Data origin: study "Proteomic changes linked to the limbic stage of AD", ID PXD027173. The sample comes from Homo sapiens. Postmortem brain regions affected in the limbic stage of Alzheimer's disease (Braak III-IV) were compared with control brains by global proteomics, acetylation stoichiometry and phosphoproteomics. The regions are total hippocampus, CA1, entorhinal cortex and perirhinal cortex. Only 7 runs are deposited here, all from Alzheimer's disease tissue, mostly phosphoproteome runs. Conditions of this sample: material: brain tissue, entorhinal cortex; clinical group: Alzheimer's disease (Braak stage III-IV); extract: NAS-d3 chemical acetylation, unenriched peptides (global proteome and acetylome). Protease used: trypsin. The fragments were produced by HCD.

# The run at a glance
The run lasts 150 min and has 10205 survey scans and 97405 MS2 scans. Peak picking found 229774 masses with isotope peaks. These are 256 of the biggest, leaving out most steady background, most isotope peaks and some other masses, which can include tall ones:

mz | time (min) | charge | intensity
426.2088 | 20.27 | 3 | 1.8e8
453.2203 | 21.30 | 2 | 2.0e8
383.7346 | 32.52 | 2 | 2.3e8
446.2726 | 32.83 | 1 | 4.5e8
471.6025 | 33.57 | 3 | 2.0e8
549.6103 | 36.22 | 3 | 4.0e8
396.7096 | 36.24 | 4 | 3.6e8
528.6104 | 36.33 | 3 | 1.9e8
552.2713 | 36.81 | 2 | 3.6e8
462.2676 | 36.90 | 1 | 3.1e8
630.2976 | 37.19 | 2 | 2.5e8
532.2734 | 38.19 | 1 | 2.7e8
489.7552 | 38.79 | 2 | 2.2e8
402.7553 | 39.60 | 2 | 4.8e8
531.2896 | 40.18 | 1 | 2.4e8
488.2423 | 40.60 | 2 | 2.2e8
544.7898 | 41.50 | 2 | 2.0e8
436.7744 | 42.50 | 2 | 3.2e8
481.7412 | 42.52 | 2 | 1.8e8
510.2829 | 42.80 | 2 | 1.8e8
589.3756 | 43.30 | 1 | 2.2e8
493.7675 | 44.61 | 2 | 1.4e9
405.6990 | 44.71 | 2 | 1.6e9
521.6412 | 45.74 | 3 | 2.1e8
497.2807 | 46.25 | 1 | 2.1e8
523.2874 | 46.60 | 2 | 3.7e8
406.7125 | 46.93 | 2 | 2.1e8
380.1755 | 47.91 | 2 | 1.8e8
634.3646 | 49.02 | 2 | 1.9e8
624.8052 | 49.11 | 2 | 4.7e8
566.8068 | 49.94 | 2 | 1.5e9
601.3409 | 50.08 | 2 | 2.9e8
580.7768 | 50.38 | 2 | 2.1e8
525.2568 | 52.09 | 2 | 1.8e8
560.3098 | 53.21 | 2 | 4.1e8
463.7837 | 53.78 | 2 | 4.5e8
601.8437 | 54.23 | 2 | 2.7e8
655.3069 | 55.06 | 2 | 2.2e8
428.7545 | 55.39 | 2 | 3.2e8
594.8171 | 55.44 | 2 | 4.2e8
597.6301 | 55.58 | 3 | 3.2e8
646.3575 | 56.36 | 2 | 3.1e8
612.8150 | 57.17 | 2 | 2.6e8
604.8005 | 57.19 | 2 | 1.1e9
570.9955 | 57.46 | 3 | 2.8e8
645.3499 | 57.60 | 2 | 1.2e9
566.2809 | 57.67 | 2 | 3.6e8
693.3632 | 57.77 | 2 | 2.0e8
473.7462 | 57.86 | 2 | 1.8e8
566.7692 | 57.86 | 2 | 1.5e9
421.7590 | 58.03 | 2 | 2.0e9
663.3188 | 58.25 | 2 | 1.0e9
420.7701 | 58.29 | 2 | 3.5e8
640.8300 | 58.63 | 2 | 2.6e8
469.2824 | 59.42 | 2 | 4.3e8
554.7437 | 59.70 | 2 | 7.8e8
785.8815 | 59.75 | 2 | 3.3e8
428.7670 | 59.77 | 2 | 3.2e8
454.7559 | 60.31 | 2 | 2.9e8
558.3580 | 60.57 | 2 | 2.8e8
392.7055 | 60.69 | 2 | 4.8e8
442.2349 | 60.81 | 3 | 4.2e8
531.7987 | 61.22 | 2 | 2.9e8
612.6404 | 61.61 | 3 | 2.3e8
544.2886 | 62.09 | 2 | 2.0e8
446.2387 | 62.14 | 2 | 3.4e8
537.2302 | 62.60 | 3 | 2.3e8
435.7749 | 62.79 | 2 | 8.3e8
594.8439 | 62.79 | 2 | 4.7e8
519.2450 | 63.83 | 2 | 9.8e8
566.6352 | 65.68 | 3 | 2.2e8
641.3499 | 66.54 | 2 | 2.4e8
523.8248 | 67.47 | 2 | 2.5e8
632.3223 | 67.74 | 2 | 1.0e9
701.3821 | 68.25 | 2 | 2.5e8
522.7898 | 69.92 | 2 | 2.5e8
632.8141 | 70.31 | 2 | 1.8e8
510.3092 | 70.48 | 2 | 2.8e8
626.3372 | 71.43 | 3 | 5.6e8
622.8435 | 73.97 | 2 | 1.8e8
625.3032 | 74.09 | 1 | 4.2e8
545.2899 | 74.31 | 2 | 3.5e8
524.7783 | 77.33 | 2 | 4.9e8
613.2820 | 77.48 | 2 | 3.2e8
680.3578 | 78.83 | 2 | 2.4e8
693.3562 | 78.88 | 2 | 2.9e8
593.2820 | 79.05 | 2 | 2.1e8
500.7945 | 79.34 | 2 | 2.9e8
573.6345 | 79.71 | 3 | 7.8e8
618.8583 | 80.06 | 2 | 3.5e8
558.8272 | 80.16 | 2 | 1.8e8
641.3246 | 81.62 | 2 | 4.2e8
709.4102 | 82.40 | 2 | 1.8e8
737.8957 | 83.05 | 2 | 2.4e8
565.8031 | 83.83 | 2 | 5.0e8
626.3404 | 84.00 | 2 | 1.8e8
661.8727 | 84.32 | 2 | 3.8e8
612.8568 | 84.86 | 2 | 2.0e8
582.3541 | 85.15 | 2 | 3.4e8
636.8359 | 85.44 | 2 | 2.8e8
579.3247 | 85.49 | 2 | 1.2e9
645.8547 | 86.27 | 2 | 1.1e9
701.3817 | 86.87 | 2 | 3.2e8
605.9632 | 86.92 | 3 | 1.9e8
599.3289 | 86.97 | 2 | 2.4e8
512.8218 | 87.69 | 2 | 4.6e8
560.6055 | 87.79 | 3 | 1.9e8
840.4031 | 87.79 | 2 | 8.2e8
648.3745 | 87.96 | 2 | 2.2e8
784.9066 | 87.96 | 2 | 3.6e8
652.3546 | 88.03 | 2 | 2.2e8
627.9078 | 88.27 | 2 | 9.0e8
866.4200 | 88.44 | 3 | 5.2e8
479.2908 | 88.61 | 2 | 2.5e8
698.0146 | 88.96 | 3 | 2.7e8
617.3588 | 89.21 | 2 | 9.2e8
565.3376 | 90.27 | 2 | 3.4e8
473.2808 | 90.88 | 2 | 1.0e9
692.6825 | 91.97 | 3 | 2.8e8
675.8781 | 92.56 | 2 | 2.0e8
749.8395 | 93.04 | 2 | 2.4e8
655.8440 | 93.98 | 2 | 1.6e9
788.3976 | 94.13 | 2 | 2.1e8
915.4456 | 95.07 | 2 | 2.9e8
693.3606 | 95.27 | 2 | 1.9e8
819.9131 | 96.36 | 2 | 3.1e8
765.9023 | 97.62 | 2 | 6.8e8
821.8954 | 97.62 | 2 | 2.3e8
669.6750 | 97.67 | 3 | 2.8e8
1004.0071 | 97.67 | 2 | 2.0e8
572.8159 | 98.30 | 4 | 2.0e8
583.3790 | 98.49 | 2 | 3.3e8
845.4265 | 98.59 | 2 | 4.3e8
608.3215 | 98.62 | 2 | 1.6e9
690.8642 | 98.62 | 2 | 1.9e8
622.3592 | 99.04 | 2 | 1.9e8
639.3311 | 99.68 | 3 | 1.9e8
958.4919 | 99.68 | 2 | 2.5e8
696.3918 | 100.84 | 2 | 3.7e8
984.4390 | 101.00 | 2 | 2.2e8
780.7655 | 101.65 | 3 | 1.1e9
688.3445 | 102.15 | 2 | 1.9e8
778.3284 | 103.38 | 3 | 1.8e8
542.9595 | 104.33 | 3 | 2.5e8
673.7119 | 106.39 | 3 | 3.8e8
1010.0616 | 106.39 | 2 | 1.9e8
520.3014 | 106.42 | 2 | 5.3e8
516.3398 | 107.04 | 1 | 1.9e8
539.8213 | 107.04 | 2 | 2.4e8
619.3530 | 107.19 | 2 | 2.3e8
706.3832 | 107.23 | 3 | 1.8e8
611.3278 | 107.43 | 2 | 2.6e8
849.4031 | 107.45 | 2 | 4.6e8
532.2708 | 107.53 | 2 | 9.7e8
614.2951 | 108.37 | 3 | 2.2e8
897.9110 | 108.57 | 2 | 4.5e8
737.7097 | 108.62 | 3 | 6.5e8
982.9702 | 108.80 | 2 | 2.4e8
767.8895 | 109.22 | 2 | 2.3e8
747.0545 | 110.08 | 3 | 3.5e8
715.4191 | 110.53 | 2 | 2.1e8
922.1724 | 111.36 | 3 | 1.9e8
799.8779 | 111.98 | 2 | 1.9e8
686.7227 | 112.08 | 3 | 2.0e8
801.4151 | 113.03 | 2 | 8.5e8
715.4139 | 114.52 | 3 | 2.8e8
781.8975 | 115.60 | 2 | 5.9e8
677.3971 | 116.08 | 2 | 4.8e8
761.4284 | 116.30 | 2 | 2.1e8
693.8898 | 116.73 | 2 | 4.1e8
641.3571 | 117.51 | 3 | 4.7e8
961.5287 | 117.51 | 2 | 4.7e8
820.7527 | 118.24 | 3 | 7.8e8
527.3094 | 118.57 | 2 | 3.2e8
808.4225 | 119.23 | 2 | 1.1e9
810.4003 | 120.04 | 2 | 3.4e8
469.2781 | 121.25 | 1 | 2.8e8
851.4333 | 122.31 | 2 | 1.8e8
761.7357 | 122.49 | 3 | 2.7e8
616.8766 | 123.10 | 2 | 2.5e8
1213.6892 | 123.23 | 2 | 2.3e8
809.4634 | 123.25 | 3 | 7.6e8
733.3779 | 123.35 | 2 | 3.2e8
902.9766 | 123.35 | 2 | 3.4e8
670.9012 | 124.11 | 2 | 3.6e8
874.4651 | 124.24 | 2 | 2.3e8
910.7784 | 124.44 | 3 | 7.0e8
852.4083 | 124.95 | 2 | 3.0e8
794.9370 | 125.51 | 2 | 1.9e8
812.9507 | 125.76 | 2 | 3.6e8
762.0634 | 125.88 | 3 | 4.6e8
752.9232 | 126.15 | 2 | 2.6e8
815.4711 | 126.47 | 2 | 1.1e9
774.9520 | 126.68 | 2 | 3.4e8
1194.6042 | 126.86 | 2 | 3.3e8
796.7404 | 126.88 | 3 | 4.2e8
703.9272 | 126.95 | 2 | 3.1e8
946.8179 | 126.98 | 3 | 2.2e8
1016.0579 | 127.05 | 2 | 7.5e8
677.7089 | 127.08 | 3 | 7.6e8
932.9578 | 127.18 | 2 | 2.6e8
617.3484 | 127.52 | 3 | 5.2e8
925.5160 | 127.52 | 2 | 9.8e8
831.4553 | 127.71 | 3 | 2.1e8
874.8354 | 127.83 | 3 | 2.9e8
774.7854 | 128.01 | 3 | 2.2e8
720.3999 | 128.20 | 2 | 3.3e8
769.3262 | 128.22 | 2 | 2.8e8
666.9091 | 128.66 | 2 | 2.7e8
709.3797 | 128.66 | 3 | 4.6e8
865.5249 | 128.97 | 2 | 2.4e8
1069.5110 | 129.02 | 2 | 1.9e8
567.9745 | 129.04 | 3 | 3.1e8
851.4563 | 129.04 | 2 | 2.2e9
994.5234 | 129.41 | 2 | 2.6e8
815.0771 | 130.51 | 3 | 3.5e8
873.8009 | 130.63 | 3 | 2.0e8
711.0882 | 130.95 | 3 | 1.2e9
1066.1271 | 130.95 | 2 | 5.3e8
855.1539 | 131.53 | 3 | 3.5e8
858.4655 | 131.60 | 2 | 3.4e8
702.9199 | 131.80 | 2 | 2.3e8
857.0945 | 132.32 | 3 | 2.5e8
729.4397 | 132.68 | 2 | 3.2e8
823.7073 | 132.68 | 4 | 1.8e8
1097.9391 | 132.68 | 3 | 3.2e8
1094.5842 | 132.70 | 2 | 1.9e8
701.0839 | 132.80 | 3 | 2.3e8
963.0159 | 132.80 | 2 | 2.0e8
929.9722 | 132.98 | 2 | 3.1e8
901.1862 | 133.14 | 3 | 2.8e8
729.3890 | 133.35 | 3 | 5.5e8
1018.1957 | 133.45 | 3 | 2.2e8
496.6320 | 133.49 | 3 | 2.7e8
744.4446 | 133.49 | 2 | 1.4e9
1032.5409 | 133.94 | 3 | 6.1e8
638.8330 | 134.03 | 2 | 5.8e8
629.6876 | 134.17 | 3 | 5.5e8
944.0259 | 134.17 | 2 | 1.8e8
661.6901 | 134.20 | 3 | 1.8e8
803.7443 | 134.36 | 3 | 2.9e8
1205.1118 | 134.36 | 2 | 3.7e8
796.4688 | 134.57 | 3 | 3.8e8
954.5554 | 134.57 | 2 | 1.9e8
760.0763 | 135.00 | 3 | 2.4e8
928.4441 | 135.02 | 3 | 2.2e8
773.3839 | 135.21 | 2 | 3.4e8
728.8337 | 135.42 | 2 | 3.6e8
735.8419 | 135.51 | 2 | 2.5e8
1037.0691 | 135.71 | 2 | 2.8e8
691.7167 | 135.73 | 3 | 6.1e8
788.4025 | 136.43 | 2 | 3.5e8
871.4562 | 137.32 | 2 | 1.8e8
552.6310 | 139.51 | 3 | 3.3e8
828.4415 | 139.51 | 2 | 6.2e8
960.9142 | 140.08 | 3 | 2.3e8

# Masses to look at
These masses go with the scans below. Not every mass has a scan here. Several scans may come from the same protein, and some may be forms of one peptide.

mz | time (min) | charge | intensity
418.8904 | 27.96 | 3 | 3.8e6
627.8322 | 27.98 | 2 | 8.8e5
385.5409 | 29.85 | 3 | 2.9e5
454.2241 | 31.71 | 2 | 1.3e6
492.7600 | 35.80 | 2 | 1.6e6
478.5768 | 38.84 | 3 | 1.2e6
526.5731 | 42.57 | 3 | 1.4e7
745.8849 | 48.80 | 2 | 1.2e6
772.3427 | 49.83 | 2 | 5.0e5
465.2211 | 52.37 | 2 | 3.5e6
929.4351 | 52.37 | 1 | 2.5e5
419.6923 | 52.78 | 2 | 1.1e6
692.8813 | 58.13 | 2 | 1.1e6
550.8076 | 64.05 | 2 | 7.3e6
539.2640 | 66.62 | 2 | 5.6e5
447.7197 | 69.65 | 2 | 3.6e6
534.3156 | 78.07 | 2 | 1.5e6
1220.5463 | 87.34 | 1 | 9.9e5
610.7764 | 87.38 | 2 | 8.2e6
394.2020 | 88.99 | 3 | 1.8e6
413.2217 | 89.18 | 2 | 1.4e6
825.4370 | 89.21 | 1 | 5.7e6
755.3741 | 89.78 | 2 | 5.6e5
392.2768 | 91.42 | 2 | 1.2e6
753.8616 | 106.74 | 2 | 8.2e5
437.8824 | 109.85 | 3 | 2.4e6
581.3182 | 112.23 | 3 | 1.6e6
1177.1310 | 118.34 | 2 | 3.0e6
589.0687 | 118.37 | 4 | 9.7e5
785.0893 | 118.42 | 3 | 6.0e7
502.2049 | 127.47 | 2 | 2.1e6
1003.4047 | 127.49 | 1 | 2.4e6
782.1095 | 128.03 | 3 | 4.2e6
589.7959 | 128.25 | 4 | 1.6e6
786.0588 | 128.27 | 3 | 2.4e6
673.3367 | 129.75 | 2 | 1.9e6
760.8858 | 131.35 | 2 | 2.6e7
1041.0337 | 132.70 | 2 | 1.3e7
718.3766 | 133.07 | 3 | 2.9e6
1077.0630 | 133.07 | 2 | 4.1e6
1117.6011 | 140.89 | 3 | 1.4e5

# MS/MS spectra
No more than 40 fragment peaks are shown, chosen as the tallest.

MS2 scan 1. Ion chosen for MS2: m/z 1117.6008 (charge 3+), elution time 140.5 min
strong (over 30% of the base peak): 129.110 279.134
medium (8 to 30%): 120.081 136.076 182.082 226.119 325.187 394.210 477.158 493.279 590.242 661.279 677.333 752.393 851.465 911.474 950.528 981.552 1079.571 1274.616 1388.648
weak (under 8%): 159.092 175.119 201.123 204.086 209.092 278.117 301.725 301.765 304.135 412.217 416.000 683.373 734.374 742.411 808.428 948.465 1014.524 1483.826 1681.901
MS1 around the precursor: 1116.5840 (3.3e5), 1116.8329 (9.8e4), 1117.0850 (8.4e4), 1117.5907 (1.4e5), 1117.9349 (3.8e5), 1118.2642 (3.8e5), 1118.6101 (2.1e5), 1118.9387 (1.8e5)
Candidates: no confident match

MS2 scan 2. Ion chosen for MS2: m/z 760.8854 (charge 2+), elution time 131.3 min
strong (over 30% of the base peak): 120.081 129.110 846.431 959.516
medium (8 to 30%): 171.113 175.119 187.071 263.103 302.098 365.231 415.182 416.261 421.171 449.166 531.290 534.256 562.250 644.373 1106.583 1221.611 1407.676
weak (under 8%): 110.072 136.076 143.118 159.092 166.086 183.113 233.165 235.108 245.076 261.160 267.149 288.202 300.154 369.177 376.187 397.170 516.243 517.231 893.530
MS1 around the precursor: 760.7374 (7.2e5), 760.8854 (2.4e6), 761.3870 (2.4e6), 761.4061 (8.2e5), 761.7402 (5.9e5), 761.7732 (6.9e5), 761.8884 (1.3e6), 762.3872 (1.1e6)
Candidates:
- IGEDFISDLDQLR (99%)
Peak assignments: y1 175.119, y2 288.202, y3 416.261, y4 531.290, y5 644.373, y7 846.431, y8 959.516, y9 1106.583, y10 1221.611, y12 1407.676, b2 171.113, b3 300.154, b4 415.182, b5 562.250, b4-H2O 397.170, a2 143.118, a5 534.256, internal-GE 187.071, internal-FI-CO 233.165, internal-DF-CO 235.108, internal-ED 245.076, internal-FI 261.160, internal-DF 263.103, internal-GED 302.098, internal-DFI 376.187, internal-GEDF 449.166, immonium F 120.081

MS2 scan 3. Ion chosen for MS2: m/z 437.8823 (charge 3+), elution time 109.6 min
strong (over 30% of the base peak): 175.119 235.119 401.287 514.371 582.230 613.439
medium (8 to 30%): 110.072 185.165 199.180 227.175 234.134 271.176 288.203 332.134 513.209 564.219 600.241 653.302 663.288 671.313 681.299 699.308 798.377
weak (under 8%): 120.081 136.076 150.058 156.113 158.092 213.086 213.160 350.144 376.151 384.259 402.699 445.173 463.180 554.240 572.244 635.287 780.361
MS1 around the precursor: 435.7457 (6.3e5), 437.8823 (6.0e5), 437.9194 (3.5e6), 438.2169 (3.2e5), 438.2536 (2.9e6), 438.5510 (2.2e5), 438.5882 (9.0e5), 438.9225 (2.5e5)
Candidates:
- EWHHFLVVNM (25%)
Peak assignments: y1 150.058, b4-H2O 572.244, immonium H 110.072, immonium F 120.081

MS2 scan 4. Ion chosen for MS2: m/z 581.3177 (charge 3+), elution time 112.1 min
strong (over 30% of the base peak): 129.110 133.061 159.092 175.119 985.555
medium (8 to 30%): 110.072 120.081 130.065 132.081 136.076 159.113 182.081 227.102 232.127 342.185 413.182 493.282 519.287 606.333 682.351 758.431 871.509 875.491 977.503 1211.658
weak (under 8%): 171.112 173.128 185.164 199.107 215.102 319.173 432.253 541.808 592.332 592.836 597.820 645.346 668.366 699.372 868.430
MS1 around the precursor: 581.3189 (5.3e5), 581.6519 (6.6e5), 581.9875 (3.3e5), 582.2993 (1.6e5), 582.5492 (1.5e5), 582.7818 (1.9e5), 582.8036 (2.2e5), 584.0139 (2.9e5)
Candidates:
- AVVHTHLLNPEWLVN (99%)
Peak assignments: y1 133.061, y2 232.127, y11^2 668.366, b2 171.112, b6 645.346, b7 758.431, b8 871.509, b9 985.555, b9^2 493.282, b10^2 541.808, b11 1211.658, b11^2 606.333, b12^2 699.372, y2-NH3 215.102, b11-NH3^2 597.820, internal-PE-CO 199.107, internal-PE 227.102, internal-PEW 413.182, immonium H 110.072, immonium W 159.092

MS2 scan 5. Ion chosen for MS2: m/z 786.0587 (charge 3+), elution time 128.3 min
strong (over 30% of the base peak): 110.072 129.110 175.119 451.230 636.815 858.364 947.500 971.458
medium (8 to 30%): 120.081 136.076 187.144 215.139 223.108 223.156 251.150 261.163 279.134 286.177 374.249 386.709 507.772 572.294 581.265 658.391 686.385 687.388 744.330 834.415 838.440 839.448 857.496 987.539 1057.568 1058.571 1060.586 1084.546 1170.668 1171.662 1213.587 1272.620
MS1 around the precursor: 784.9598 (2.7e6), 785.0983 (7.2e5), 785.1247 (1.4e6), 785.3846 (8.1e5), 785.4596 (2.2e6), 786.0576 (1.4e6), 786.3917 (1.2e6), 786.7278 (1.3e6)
Candidates:
- HIVVHADELEELINYYQDR (99%)
Peak assignments: y1 175.119, y4 581.265, y5 744.330, y7 971.458, y8 1084.546, y9 1213.587, b2 251.150, b7^2 386.709, b8^2 451.230, b9^2 507.772, b10^2 572.294, b11 1272.620, b11^2 636.815, a2 223.156, immonium H 110.072, immonium Y 136.076

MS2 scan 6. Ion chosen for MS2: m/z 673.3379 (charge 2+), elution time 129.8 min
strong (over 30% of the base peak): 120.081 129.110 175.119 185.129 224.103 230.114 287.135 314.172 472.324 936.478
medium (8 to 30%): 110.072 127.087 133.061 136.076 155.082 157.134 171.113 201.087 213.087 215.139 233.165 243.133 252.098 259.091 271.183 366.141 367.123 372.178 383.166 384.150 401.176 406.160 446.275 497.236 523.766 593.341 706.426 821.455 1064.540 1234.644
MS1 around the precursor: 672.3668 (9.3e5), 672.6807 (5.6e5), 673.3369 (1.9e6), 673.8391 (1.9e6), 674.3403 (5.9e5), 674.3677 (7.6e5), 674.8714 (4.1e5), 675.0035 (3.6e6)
Candidates:
- LAELEEFINGPN (99%)
Peak assignments: y1 133.061, y2 230.114, y3 287.135, y4 401.176, b2 185.129, b3 314.172, y2-NH3 213.087, y4-H2O 383.166, y4-NH3 384.150, y5-NH3 497.236, a2 157.134, internal-ELE 372.178, internal-EEF 406.160, immonium F 120.081

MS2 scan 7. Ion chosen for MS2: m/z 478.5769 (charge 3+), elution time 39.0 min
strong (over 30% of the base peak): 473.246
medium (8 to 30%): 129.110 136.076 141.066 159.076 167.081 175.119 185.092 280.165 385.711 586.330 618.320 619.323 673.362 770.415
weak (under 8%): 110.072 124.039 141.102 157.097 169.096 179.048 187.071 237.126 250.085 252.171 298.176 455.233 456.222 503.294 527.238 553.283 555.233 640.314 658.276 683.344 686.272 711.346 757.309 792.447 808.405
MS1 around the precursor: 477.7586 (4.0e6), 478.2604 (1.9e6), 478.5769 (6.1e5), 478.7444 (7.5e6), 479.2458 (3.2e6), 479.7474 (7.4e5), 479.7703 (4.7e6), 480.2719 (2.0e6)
Candidates:
- PSSSPGIPASPGSHR (90%)
Peak assignments: y1 175.119, y5 553.283, y6 640.314, y7 711.346, y8 808.405, b2 185.092, b2-H2O 167.081, a2 157.097, immonium H 110.072

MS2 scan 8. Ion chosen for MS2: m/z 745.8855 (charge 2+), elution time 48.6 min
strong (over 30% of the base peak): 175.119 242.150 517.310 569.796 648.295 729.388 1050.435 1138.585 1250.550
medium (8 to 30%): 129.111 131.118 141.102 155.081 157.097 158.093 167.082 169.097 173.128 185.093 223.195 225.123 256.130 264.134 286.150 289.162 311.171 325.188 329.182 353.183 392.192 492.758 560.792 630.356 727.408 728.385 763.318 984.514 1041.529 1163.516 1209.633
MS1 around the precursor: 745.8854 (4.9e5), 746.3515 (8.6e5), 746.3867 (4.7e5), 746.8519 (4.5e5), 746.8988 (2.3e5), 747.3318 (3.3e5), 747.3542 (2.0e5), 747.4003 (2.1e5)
Candidates:
- PSPAPGPGTPTGTPTR (90%)
Peak assignments: y1 175.119, y7 729.388, y10 984.514, y10^2 492.758, y11 1041.529, y12 1138.585, y12^2 569.796, y13 1209.633, b2 185.093, b4 353.183, y1-NH3 158.093, y12-H2O^2 560.792, b2-H2O 167.082, b3-H2O 264.134, a2 157.097, a4 325.188, internal-PA-CO 141.102, internal-PG 155.081, internal-PA 169.097, internal-SPA 256.130

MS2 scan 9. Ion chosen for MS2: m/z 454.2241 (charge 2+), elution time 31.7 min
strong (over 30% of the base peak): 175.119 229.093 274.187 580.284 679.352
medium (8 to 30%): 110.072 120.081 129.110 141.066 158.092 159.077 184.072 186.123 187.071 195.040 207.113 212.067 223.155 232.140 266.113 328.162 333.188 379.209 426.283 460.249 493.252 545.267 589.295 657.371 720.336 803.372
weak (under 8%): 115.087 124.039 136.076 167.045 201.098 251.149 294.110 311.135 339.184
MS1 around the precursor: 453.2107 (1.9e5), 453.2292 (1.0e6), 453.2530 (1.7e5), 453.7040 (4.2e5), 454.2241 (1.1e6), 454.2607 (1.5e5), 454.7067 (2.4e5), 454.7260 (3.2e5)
Candidates:
- NNVSNFGR (99%)
Peak assignments: y1 175.119, y2 232.140, y3 379.209, y4 493.252, y5 580.284, y6 679.352, b2 229.093, b3 328.162, y1-NH3 158.092, b2-NH3 212.067, b3-NH3 311.135, a2 201.098, immonium F 120.081

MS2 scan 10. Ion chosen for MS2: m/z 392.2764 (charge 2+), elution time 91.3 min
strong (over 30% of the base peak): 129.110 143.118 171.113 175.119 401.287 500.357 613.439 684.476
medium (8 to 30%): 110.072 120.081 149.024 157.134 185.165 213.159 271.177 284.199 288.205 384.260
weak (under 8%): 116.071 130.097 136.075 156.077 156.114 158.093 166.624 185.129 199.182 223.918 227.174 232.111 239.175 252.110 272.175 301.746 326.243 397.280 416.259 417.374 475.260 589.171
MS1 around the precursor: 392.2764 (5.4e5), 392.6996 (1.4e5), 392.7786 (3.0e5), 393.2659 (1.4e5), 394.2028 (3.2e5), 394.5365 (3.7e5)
Candidates:
- VALVLLR (95%)
Peak assignments: y1 175.119, y2 288.205, y3 401.287, y4 500.357, y5 613.439, y6 684.476, b2 171.113, b3 284.199, y1-NH3 158.093, y2-NH3 271.177, y3-NH3 384.260, a2 143.118, internal-AL-CO 157.134, internal-AL 185.129, internal-LV-CO 185.165, internal-LL-CO 199.182, internal-LV 213.159, internal-LL 227.174, internal-LVL 326.243, internal-ALVL 397.280

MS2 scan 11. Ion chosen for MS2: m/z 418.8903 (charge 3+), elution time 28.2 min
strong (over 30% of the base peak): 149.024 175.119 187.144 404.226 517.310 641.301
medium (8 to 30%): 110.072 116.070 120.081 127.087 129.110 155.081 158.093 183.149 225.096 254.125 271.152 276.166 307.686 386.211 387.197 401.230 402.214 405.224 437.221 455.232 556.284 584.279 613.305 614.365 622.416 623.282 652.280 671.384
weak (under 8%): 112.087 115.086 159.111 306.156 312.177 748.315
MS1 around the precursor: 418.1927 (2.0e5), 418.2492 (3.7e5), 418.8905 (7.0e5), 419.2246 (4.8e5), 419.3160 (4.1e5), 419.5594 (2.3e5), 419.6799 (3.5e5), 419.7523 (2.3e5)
Candidates:
- NRPSEGPLQTR (99%)
Peak assignments: y1 175.119, y2 276.166, y3 404.226, y4 517.310, y5 614.365, y5^2 307.686, y6 671.384, b2 271.152, b4 455.232, b5 584.279, b6 641.301, y1-NH3 158.093, y3-H2O 386.211, y3-NH3 387.197, b2-NH3 254.125, a5 556.284, a6 613.305, internal-GP-CO 127.087, internal-GP 155.081, immonium R-NH3 112.087

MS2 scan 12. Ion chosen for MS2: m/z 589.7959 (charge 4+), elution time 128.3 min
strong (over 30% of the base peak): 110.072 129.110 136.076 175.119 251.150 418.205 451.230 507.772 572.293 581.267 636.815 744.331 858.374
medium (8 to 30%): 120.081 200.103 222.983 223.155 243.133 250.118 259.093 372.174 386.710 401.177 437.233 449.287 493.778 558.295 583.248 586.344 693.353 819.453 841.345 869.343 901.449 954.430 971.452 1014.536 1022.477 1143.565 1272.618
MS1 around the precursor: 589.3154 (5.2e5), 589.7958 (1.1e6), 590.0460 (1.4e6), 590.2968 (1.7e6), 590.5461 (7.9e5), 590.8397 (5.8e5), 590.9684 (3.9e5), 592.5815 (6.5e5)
Same neutral mass as scan 5, at another charge and at about the same time. Shared peaks include scan 5's b9^2, b10^2, b11, b11^2, y1, y4, y5 and y7.
Candidates:
- HIVVHADELEELINYYQDR (99%)
Peak assignments: y1 175.119, y3 418.205, y4 581.267, y5 744.331, y6 858.374, y7 971.452, b2 251.150, b4 449.287, b5 586.344, b7^2 386.710, b8 901.449, b8^2 451.230, b9 1014.536, b9^2 507.772, b10^2 572.293, b11 1272.618, b11^2 636.815, b12^2 693.353, y3-NH3 401.177, y6-NH3 841.345, a2 223.155, internal-EL 243.133, internal-EE 259.093, internal-ELE 372.174, immonium H 110.072, immonium Y 136.076

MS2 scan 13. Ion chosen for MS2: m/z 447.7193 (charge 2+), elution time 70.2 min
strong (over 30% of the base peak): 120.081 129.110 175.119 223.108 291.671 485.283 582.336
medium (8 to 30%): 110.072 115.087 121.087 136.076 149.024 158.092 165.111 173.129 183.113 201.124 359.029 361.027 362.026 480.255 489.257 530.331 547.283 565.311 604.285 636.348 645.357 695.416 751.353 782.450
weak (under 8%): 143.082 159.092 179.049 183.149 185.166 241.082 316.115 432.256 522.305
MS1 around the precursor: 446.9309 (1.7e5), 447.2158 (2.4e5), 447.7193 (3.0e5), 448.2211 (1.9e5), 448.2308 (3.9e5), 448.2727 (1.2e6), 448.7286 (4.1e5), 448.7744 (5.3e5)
Candidates:
- [+42.0106]-SEGVGTFR (99%)
Peak assignments: y1 175.119, y4 480.255, y6 636.348, b3 316.115, y1-NH3 158.092, b2-H2O 241.082, immonium F 120.081
Probably co-isolated: LSLPPNVR, 2+, precursor 448.27. Ions: b2 201.124, y4 485.283, y5 582.336, y6 695.416, y7 782.450

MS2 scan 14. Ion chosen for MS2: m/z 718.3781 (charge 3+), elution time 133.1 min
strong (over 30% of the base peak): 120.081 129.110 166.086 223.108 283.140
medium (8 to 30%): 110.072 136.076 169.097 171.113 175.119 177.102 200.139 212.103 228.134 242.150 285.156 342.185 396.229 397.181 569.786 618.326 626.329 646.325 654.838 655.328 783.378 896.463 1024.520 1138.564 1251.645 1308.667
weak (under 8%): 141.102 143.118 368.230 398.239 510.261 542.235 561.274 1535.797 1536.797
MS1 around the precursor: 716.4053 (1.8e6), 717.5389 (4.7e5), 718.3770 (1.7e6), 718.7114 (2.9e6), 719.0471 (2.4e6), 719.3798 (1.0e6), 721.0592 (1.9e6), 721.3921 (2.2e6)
Candidates:
- FQEHLQLQNLGINPANIGF (99%)
Peak assignments: y1 166.086, y2 223.108, y6 618.326, b4 542.235, b6 783.378, b7 896.463, b8 1024.520, b9 1138.564, b9^2 569.786, b10 1251.645, b10^2 626.329, b11 1308.667, b11^2 654.838, b13 1535.797, b9-NH3^2 561.274, b11-NH3^2 646.325, internal-PA-CO 141.102, internal-LG-CO 143.118, internal-PA 169.097, internal-LG 171.113, internal-NL-CO 200.139, internal-NP 212.103, internal-NL 228.134, internal-LQ 242.150, internal-NPA 283.140, internal-NLG 285.156, internal-NPAN 397.181, internal-NLGI 398.239, immonium H 110.072, immonium F 120.081, b13+i 1536.797

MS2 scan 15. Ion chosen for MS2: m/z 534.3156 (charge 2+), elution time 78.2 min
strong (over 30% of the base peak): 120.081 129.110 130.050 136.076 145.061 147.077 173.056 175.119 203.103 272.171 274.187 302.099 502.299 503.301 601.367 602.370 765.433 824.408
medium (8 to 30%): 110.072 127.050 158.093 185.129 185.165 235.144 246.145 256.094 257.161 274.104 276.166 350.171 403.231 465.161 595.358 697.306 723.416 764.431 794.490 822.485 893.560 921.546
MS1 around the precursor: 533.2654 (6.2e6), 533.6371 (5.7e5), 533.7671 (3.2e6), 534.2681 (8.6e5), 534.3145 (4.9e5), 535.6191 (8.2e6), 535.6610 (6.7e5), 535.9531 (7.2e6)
Candidates:
- RPLIDQVVQ (75%)
Peak assignments: y1 147.077, y2 246.145, b5 595.358, b6 723.416, b7 822.485, b8 921.546, y1-NH3 130.050, b7-NH3^2 403.231, a7 794.490, a8 893.560

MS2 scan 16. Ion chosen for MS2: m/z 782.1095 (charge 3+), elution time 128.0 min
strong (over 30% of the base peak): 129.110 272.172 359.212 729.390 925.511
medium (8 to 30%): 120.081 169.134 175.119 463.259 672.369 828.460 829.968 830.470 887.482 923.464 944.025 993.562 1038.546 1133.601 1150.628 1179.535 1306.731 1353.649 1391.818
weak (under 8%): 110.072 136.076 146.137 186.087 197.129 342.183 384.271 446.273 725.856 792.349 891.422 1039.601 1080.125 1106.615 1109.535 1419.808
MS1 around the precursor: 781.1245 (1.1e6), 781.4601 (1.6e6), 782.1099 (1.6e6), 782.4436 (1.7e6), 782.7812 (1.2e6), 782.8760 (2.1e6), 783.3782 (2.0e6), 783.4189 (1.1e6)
Candidates:
- FAALEKPTTLELKERQIAER as its M+1 isotope (20%)
- AVNYFSKVKQLPLVKPY[+79.9663]LR as its M+1 isotope (15%)
More than one sequence is compatible with the scan.
Peak assignments under the best match: y1 175.119, immonium F 120.081

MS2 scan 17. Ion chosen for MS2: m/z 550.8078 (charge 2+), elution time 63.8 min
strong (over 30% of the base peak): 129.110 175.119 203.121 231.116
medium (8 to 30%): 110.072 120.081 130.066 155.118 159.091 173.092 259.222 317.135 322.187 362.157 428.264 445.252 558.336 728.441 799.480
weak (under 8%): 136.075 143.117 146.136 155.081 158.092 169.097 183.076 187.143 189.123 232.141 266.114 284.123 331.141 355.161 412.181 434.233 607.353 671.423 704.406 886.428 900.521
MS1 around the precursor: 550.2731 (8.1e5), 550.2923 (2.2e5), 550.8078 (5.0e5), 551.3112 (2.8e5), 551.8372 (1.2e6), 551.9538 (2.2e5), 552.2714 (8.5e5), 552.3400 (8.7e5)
Candidates:
- EATAGIIGVNR (99%)
Peak assignments: y1 175.119, y4 445.252, y5 558.336, y6 671.423, y7 728.441, y8 799.480, y9 900.521, y1-NH3 158.092, b2-H2O 183.076, b3-H2O 284.123, b4-H2O 355.161, b5-H2O 412.181, a2 173.092

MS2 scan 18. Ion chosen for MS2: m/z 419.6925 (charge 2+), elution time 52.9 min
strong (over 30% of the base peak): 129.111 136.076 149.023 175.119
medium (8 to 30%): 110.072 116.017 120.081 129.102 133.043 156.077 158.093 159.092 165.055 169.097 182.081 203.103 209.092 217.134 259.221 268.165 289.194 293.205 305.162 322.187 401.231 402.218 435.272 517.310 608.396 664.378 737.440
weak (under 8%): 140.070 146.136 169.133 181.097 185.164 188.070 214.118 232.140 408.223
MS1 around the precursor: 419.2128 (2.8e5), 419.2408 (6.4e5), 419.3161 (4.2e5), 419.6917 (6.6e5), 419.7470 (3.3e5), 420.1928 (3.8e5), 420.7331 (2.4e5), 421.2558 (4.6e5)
Candidates: unassigned

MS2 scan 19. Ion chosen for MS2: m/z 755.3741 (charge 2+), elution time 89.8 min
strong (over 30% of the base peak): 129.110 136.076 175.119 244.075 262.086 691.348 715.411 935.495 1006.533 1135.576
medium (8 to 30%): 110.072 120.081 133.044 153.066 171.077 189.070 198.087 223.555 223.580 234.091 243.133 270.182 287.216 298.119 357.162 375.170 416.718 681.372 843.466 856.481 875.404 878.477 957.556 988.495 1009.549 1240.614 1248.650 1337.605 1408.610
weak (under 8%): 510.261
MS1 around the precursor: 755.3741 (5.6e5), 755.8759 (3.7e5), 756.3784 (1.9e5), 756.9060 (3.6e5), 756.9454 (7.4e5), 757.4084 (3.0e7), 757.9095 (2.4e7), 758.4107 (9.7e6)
Candidates:
- C[+57.0215]TIEAGYPGVLSSR (99%)
Peak assignments: y1 175.119, y7 715.411, y8 878.477, y9 935.495, y10 1006.533, y11 1135.576, y12 1248.650, b2 262.086, b3 375.170, b2-H2O 244.075, b3-H2O 357.162, a1 133.044, a2 234.091, internal-IE 243.133, internal-GVL 270.182, immonium Y 136.076

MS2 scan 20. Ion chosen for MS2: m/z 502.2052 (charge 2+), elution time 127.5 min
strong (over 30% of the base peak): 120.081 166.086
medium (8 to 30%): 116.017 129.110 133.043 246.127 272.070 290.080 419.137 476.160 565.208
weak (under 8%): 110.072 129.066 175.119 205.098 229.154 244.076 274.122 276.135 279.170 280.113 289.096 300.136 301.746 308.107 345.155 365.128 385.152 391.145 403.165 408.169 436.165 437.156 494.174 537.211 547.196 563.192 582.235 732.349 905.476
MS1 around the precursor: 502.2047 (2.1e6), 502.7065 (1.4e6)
Candidates:
- EC[+57.0215]FGAC[+57.0215]LF (99%)
Peak assignments: y1 166.086, y2 279.170, b2 290.080, b4 494.174, b5 565.208, b2-H2O 272.070, b3-H2O 419.137, b4-H2O 476.160, b5-H2O 547.196, a5 537.211, internal-GA 129.066, internal-FG 205.098, internal-C[+57.0215]L-CO 246.127, internal-C[+57.0215]L 274.122, internal-FGA 276.135, internal-C[+57.0215]F-CO 280.113, internal-GAC[+57.0215] 289.096, internal-C[+57.0215]F 308.107, internal-C[+57.0215]FG 365.128, internal-C[+57.0215]FGA 436.165, immonium F 120.081, immonium C(cam) 133.043

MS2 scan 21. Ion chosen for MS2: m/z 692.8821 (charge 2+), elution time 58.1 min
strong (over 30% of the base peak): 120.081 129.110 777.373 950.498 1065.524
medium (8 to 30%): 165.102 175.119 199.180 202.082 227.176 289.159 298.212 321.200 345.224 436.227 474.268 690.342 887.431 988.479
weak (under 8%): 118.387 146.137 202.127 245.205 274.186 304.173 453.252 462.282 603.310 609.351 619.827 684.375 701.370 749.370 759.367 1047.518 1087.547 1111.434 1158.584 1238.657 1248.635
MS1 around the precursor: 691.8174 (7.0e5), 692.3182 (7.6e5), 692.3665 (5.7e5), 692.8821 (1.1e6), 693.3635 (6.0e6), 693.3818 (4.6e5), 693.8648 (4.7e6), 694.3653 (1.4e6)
Candidates:
- LLAVTGEQAQQAR (90%)
Peak assignments: y1 175.119, y6 701.370, y8 887.431, y9 988.479, y10 1087.547, y11 1158.584, b2 227.176, b3 298.212, a2 199.180

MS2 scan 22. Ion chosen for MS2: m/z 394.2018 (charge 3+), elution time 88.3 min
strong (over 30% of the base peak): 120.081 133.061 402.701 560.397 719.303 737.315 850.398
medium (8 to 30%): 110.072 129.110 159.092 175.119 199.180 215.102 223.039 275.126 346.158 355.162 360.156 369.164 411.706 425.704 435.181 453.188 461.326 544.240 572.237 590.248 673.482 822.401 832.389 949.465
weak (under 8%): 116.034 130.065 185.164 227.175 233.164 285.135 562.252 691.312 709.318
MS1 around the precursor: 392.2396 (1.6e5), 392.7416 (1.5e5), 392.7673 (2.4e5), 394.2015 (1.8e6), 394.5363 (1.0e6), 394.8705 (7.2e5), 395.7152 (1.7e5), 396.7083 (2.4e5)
Candidates:
- EWHHFLVVN (99%)
Peak assignments: y1 133.061, b3 453.188, b4 590.248, b5 737.315, b5^2 369.164, b6 850.398, b6^2 425.704, b7 949.465, y1-NH3 116.034, y2-NH3 215.102, b3-H2O 435.181, b4-H2O 572.237, b5-H2O 719.303, b5-H2O^2 360.156, b6-H2O 832.389, a4 562.252, a5 709.318, a6 822.401, internal-HH 275.126, internal-HF 285.135, immonium H 110.072, immonium F 120.081, immonium W 159.092

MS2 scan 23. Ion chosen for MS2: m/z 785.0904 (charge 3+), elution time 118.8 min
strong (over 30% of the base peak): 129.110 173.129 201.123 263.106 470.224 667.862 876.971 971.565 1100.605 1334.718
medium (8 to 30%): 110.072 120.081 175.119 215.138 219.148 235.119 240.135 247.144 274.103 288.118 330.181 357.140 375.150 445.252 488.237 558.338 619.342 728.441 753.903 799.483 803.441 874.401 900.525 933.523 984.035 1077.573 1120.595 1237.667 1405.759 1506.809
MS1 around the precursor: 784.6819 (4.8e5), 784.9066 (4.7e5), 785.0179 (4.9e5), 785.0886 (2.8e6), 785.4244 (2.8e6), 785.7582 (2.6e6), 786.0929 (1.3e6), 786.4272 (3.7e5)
Compared with scan 17, this peptide measures about 1252.65 Da heavier. The peaks in common include scan 17's y1, y4, y5, y7, y8 and y9.
Candidates:
- ISGETIFVTAPHEATAGIIGVNR (99%)
Peak assignments: y1 175.119, y4 445.252, y5 558.338, y7 728.441, y8 799.483, y9 900.525, y10 971.565, y11 1100.605, y12 1237.667, y12^2 619.342, y13 1334.718, y13^2 667.862, y14 1405.759, y15 1506.809, y15^2 753.903, y16^2 803.441, y17^2 876.971, y18^2 933.523, y19^2 984.035, y22^2 1120.595, b2 201.123, b5 488.237, b3-H2O 240.135, b5-H2O 470.224, a2 173.129, internal-TI 215.138, internal-FV-CO 219.148, internal-PH 235.119, internal-FV 247.144, internal-SGE 274.103, internal-GET 288.118, internal-SGET 375.150, immonium H 110.072, immonium F 120.081

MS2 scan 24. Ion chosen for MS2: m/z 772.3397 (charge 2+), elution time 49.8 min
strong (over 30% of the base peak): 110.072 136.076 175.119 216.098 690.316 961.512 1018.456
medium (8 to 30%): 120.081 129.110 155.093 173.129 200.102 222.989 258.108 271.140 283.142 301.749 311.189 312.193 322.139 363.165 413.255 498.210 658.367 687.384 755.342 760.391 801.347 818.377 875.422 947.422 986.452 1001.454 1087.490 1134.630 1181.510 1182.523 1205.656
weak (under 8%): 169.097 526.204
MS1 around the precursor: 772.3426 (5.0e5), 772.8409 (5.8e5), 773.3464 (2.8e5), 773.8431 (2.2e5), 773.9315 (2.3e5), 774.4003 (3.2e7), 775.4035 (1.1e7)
Candidates:
- TNFYAEQGGQASDR (90%)
Peak assignments: y1 175.119, y7 690.316, y8 818.377, y9 947.422, y10 1018.456, y11 1181.510, b2 216.098, b3 363.165, y8-NH3 801.347, immonium F 120.081, immonium Y 136.076, y11+i 1182.523

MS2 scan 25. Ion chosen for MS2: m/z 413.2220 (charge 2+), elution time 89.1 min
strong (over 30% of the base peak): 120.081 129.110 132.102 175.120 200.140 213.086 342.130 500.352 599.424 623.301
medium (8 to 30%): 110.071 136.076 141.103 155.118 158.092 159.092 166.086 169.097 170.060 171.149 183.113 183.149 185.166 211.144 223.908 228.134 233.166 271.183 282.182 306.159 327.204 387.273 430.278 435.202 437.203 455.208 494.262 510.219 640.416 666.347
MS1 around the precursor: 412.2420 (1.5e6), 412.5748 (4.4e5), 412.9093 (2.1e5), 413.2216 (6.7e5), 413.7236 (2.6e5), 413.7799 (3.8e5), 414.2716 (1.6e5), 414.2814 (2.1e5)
Candidates:
- LPAPDEAI (95%)
Peak assignments: y1 132.102, b2 211.144, b3 282.182, b5 494.262, b6 623.301, a2 183.149

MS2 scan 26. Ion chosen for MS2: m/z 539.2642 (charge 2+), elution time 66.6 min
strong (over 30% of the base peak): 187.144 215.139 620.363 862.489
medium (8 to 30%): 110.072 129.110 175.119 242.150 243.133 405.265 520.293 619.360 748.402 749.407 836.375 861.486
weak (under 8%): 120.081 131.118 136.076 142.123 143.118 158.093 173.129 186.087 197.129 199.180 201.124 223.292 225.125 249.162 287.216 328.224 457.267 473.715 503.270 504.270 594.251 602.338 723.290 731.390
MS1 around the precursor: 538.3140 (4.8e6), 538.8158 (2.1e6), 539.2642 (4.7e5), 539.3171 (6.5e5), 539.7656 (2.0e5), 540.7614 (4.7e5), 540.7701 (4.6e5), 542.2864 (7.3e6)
Candidates:
- LQLEAC[+57.0215]GMR (80%)
Peak assignments: y1 175.119, y5 594.251, y6 723.290, y7 836.375, b2 242.150, y1-NH3 158.093, y8-H2O^2 473.715, b2-NH3 225.125

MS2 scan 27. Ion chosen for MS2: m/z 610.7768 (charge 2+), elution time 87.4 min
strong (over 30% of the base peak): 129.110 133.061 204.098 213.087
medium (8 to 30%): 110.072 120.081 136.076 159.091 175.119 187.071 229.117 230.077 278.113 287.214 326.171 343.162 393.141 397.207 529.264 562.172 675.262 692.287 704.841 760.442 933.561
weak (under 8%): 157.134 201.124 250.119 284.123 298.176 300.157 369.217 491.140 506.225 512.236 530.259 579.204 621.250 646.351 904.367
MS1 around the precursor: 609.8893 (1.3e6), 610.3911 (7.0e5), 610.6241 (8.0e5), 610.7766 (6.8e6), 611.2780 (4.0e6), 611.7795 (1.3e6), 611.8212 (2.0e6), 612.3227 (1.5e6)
Candidates:
- LDNYDAPDIAN (99%)
Peak assignments: y1 133.061, y2 204.098, y5 529.264, b2 229.117, b3 343.162, b4 506.225, b5 621.250, b6 692.287, b8 904.367, y2-NH3 187.071, y3-NH3 300.157, y5-NH3 512.236, b6-NH3 675.262, a2 201.124, internal-PD 213.087, internal-DN 230.077, internal-NY-CO 250.119, internal-NY 278.113, internal-DAP 284.123, internal-PDI 326.171, internal-DNY 393.141, internal-APDI 397.207, immonium Y 136.076

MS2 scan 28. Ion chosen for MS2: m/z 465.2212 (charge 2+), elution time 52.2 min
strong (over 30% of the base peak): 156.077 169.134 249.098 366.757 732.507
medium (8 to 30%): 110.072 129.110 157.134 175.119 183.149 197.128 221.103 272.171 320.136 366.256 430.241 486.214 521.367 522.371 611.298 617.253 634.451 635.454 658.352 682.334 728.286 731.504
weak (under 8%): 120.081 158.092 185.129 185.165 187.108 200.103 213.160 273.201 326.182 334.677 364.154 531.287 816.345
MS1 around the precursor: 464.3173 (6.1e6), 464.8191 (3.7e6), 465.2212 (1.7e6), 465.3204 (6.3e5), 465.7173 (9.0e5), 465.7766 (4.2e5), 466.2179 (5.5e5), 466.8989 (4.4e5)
Candidates:
- LAQMC[+57.0215]GLH (95%)
Peak assignments: y1 156.077, y3 326.182, y4 486.214, y5 617.253, y7 816.345, b2 185.129, y6-NH3 728.286, a2 157.134, immonium H 110.072

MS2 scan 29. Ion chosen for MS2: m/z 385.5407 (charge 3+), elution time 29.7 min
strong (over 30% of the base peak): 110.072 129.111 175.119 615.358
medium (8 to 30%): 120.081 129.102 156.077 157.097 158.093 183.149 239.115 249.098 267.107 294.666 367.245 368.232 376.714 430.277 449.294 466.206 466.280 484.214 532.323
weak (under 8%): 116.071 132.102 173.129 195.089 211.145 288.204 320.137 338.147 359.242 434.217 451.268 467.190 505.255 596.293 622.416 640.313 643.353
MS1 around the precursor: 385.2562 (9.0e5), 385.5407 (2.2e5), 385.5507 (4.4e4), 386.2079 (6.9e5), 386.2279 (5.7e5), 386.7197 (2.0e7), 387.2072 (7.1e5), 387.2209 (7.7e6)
Candidates:
- HGAPAAPSPPPR (90%)
Peak assignments: y1 175.119, y4 466.280, b2 195.089, b5 434.217, b6 505.255, y1-NH3 158.093, immonium H 110.072

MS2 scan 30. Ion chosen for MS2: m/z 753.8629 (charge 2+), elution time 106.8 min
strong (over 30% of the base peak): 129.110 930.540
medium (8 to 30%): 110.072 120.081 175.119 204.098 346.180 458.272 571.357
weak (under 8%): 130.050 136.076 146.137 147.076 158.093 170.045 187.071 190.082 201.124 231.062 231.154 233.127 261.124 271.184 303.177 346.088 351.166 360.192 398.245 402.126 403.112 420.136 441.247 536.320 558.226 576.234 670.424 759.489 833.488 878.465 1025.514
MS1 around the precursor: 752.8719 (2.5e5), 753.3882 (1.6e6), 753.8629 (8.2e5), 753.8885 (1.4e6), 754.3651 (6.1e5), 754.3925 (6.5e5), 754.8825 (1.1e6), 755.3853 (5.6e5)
Candidates:
- AITHLNNNFMFGQ (95%)
Peak assignments: y1 147.076, y2 204.098, y3 351.166, b5 536.320, b9 1025.514, y1-NH3 130.050, y2-NH3 187.071, immonium H 110.072, immonium F 120.081

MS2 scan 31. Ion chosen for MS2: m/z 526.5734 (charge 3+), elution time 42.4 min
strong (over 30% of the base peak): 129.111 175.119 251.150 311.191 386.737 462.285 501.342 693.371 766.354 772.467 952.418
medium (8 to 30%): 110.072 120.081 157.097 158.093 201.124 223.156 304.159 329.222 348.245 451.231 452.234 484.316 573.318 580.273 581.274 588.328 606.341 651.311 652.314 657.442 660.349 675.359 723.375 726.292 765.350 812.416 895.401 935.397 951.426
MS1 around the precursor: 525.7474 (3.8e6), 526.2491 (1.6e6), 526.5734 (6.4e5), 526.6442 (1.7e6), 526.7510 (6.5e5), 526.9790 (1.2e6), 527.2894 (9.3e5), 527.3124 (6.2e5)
Candidates:
- IHEGC[+57.0215]EEPATHNAL (60%)
Peak assignments: y7 723.375, b2 251.150, b6 726.292, a2 223.156, immonium H 110.072

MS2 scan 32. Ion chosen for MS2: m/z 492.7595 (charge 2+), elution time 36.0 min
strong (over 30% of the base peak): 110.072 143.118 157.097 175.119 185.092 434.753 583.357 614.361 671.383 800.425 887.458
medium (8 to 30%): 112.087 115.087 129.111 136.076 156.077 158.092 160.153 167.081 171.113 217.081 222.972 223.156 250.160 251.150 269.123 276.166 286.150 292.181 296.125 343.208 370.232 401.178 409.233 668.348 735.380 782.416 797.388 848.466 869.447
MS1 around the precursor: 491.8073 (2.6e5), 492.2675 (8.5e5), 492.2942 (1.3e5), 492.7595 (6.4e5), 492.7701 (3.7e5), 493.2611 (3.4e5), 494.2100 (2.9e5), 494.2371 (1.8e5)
Relative to scan 11, this peptide measures about 270.14 Da lighter. The peaks in common include that scan's y1, y2, y5 and y6. Moved by the same mass: scan 11's b4 to 185.092 (b2 here).
Candidates:
- PSEGPLQTR (99%)
Peak assignments: y1 175.119, y2 276.166, y5 614.361, y6 671.383, y7 800.425, y8 887.458, b2 185.092, y1-NH3 158.092, y7-H2O 782.416, y8-H2O 869.447, b2-H2O 167.081, b3-H2O 296.125, a2 157.097, internal-SE 217.081, immonium R-NH3 112.087

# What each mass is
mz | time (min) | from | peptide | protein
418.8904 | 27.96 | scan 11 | NRPSEGPLQTR | CLTC
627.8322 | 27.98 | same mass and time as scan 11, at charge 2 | NRPSEGPLQTR | CLTC
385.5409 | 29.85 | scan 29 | HGAPAAPSPPPR | TBC1D10B
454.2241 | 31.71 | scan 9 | NNVSNFGR | CLTC
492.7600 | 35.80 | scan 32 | PSEGPLQTR | CLTC
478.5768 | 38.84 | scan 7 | PSSSPGIPASPGSHR | GAS7
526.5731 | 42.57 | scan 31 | IHEGC[+57.0215]EEPATHNAL (uncertain) | CLTC, if the peptide is right
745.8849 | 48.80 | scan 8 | PSPAPGPGTPTGTPTR | TBC1D10B
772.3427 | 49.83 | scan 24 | TNFYAEQGGQASDR | AARS2
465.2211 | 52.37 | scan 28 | LAQMC[+57.0215]GLH | CLTC
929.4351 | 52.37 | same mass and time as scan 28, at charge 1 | LAQMC[+57.0215]GLH | CLTC
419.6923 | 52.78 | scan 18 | unknown | -
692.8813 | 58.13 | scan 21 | LLAVTGEQAQQAR | AARS2
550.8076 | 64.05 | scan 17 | EATAGIIGVNR | CLTC
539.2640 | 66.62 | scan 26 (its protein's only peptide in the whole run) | LQLEAC[+57.0215]GMR (uncertain) | GOLPH3, if the peptide is right (rests on one peptide)
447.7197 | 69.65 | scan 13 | [+42.0106]-SEGVGTFR | RLBP1
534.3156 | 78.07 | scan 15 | RPLIDQVVQ (uncertain) | CLTC, if the peptide is right
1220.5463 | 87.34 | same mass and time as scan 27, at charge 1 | LDNYDAPDIAN | CLTC
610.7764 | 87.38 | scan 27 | LDNYDAPDIAN | CLTC
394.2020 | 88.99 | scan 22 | EWHHFLVVN | PEBP1
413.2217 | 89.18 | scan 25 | LPAPDEAI | PYGM
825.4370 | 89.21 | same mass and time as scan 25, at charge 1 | LPAPDEAI | PYGM
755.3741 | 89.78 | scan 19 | C[+57.0215]TIEAGYPGVLSSR | RLBP1
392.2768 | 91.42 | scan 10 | VALVLLR | TBC1D10B
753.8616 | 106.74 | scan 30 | AITHLNNNFMFGQ | HNRNPL
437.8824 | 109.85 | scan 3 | EWHHFLVVNM (only a guess) | PEBP1, if the peptide is right
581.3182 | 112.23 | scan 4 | AVVHTHLLNPEWLVN | CLTC (or a close relative)
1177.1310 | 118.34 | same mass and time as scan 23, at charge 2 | ISGETIFVTAPHEATAGIIGVNR | CLTC
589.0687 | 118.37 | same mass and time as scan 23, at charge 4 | ISGETIFVTAPHEATAGIIGVNR | CLTC
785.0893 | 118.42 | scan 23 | ISGETIFVTAPHEATAGIIGVNR | CLTC
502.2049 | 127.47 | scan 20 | EC[+57.0215]FGAC[+57.0215]LF | CLTC
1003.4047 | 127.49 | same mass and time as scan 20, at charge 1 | EC[+57.0215]FGAC[+57.0215]LF | CLTC
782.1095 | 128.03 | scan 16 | FAALEKPTTLELKERQIAER as its M+1 isotope (only a guess) | -
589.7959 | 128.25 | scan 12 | HIVVHADELEELINYYQDR | CLTC
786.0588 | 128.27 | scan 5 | HIVVHADELEELINYYQDR | CLTC
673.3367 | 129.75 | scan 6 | LAELEEFINGPN | CLTC
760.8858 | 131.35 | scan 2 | IGEDFISDLDQLR | PYGM
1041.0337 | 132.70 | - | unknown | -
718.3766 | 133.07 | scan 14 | FQEHLQLQNLGINPANIGF | CLTC
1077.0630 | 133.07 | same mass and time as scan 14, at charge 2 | FQEHLQLQNLGINPANIGF | CLTC
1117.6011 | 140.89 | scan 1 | unknown | -

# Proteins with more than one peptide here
- Scans 2 and 25: 2 peptides of Glycogen phosphorylase, muscle form (PYGM, P11217). These scans cover residues 508-520 and 835-842 of its 842 residues.
- Scans 4, 5, 6, 9, 11, 12, 14, 17, 20, 23, 27, 28 and 32: 12 peptides of Clathrin heavy chain 1 (CLTC, Q00610). These scans cover residues 9-27, 298-320, 573-583, 639-653, 1047-1057, 1183-1194, 1219-1226, 1268-1293 and 1564-1571 of its 1675 residues. 1 of the peptides could also come from a close relative. Scans 15 and 31 may belong here too.
- Scans 8, 10 and 29: 3 peptides of TBC1 domain family member 10B (TBC1D10B, Q4KMP7). These scans cover residues 15-26, 140-155 and 555-561 of its 808 residues.
- Scans 13 and 19: 2 peptides of Retinaldehyde-binding protein 1 (RLBP1, P12271). These scans cover residues 2-9 and 138-151 of its 317 residues.
- Scans 21 and 24: 2 peptides of Alanine--tRNA ligase, mitochondrial (AARS2, Q5JTZ9). These scans cover residues 562-575 and 778-790 of its 985 residues.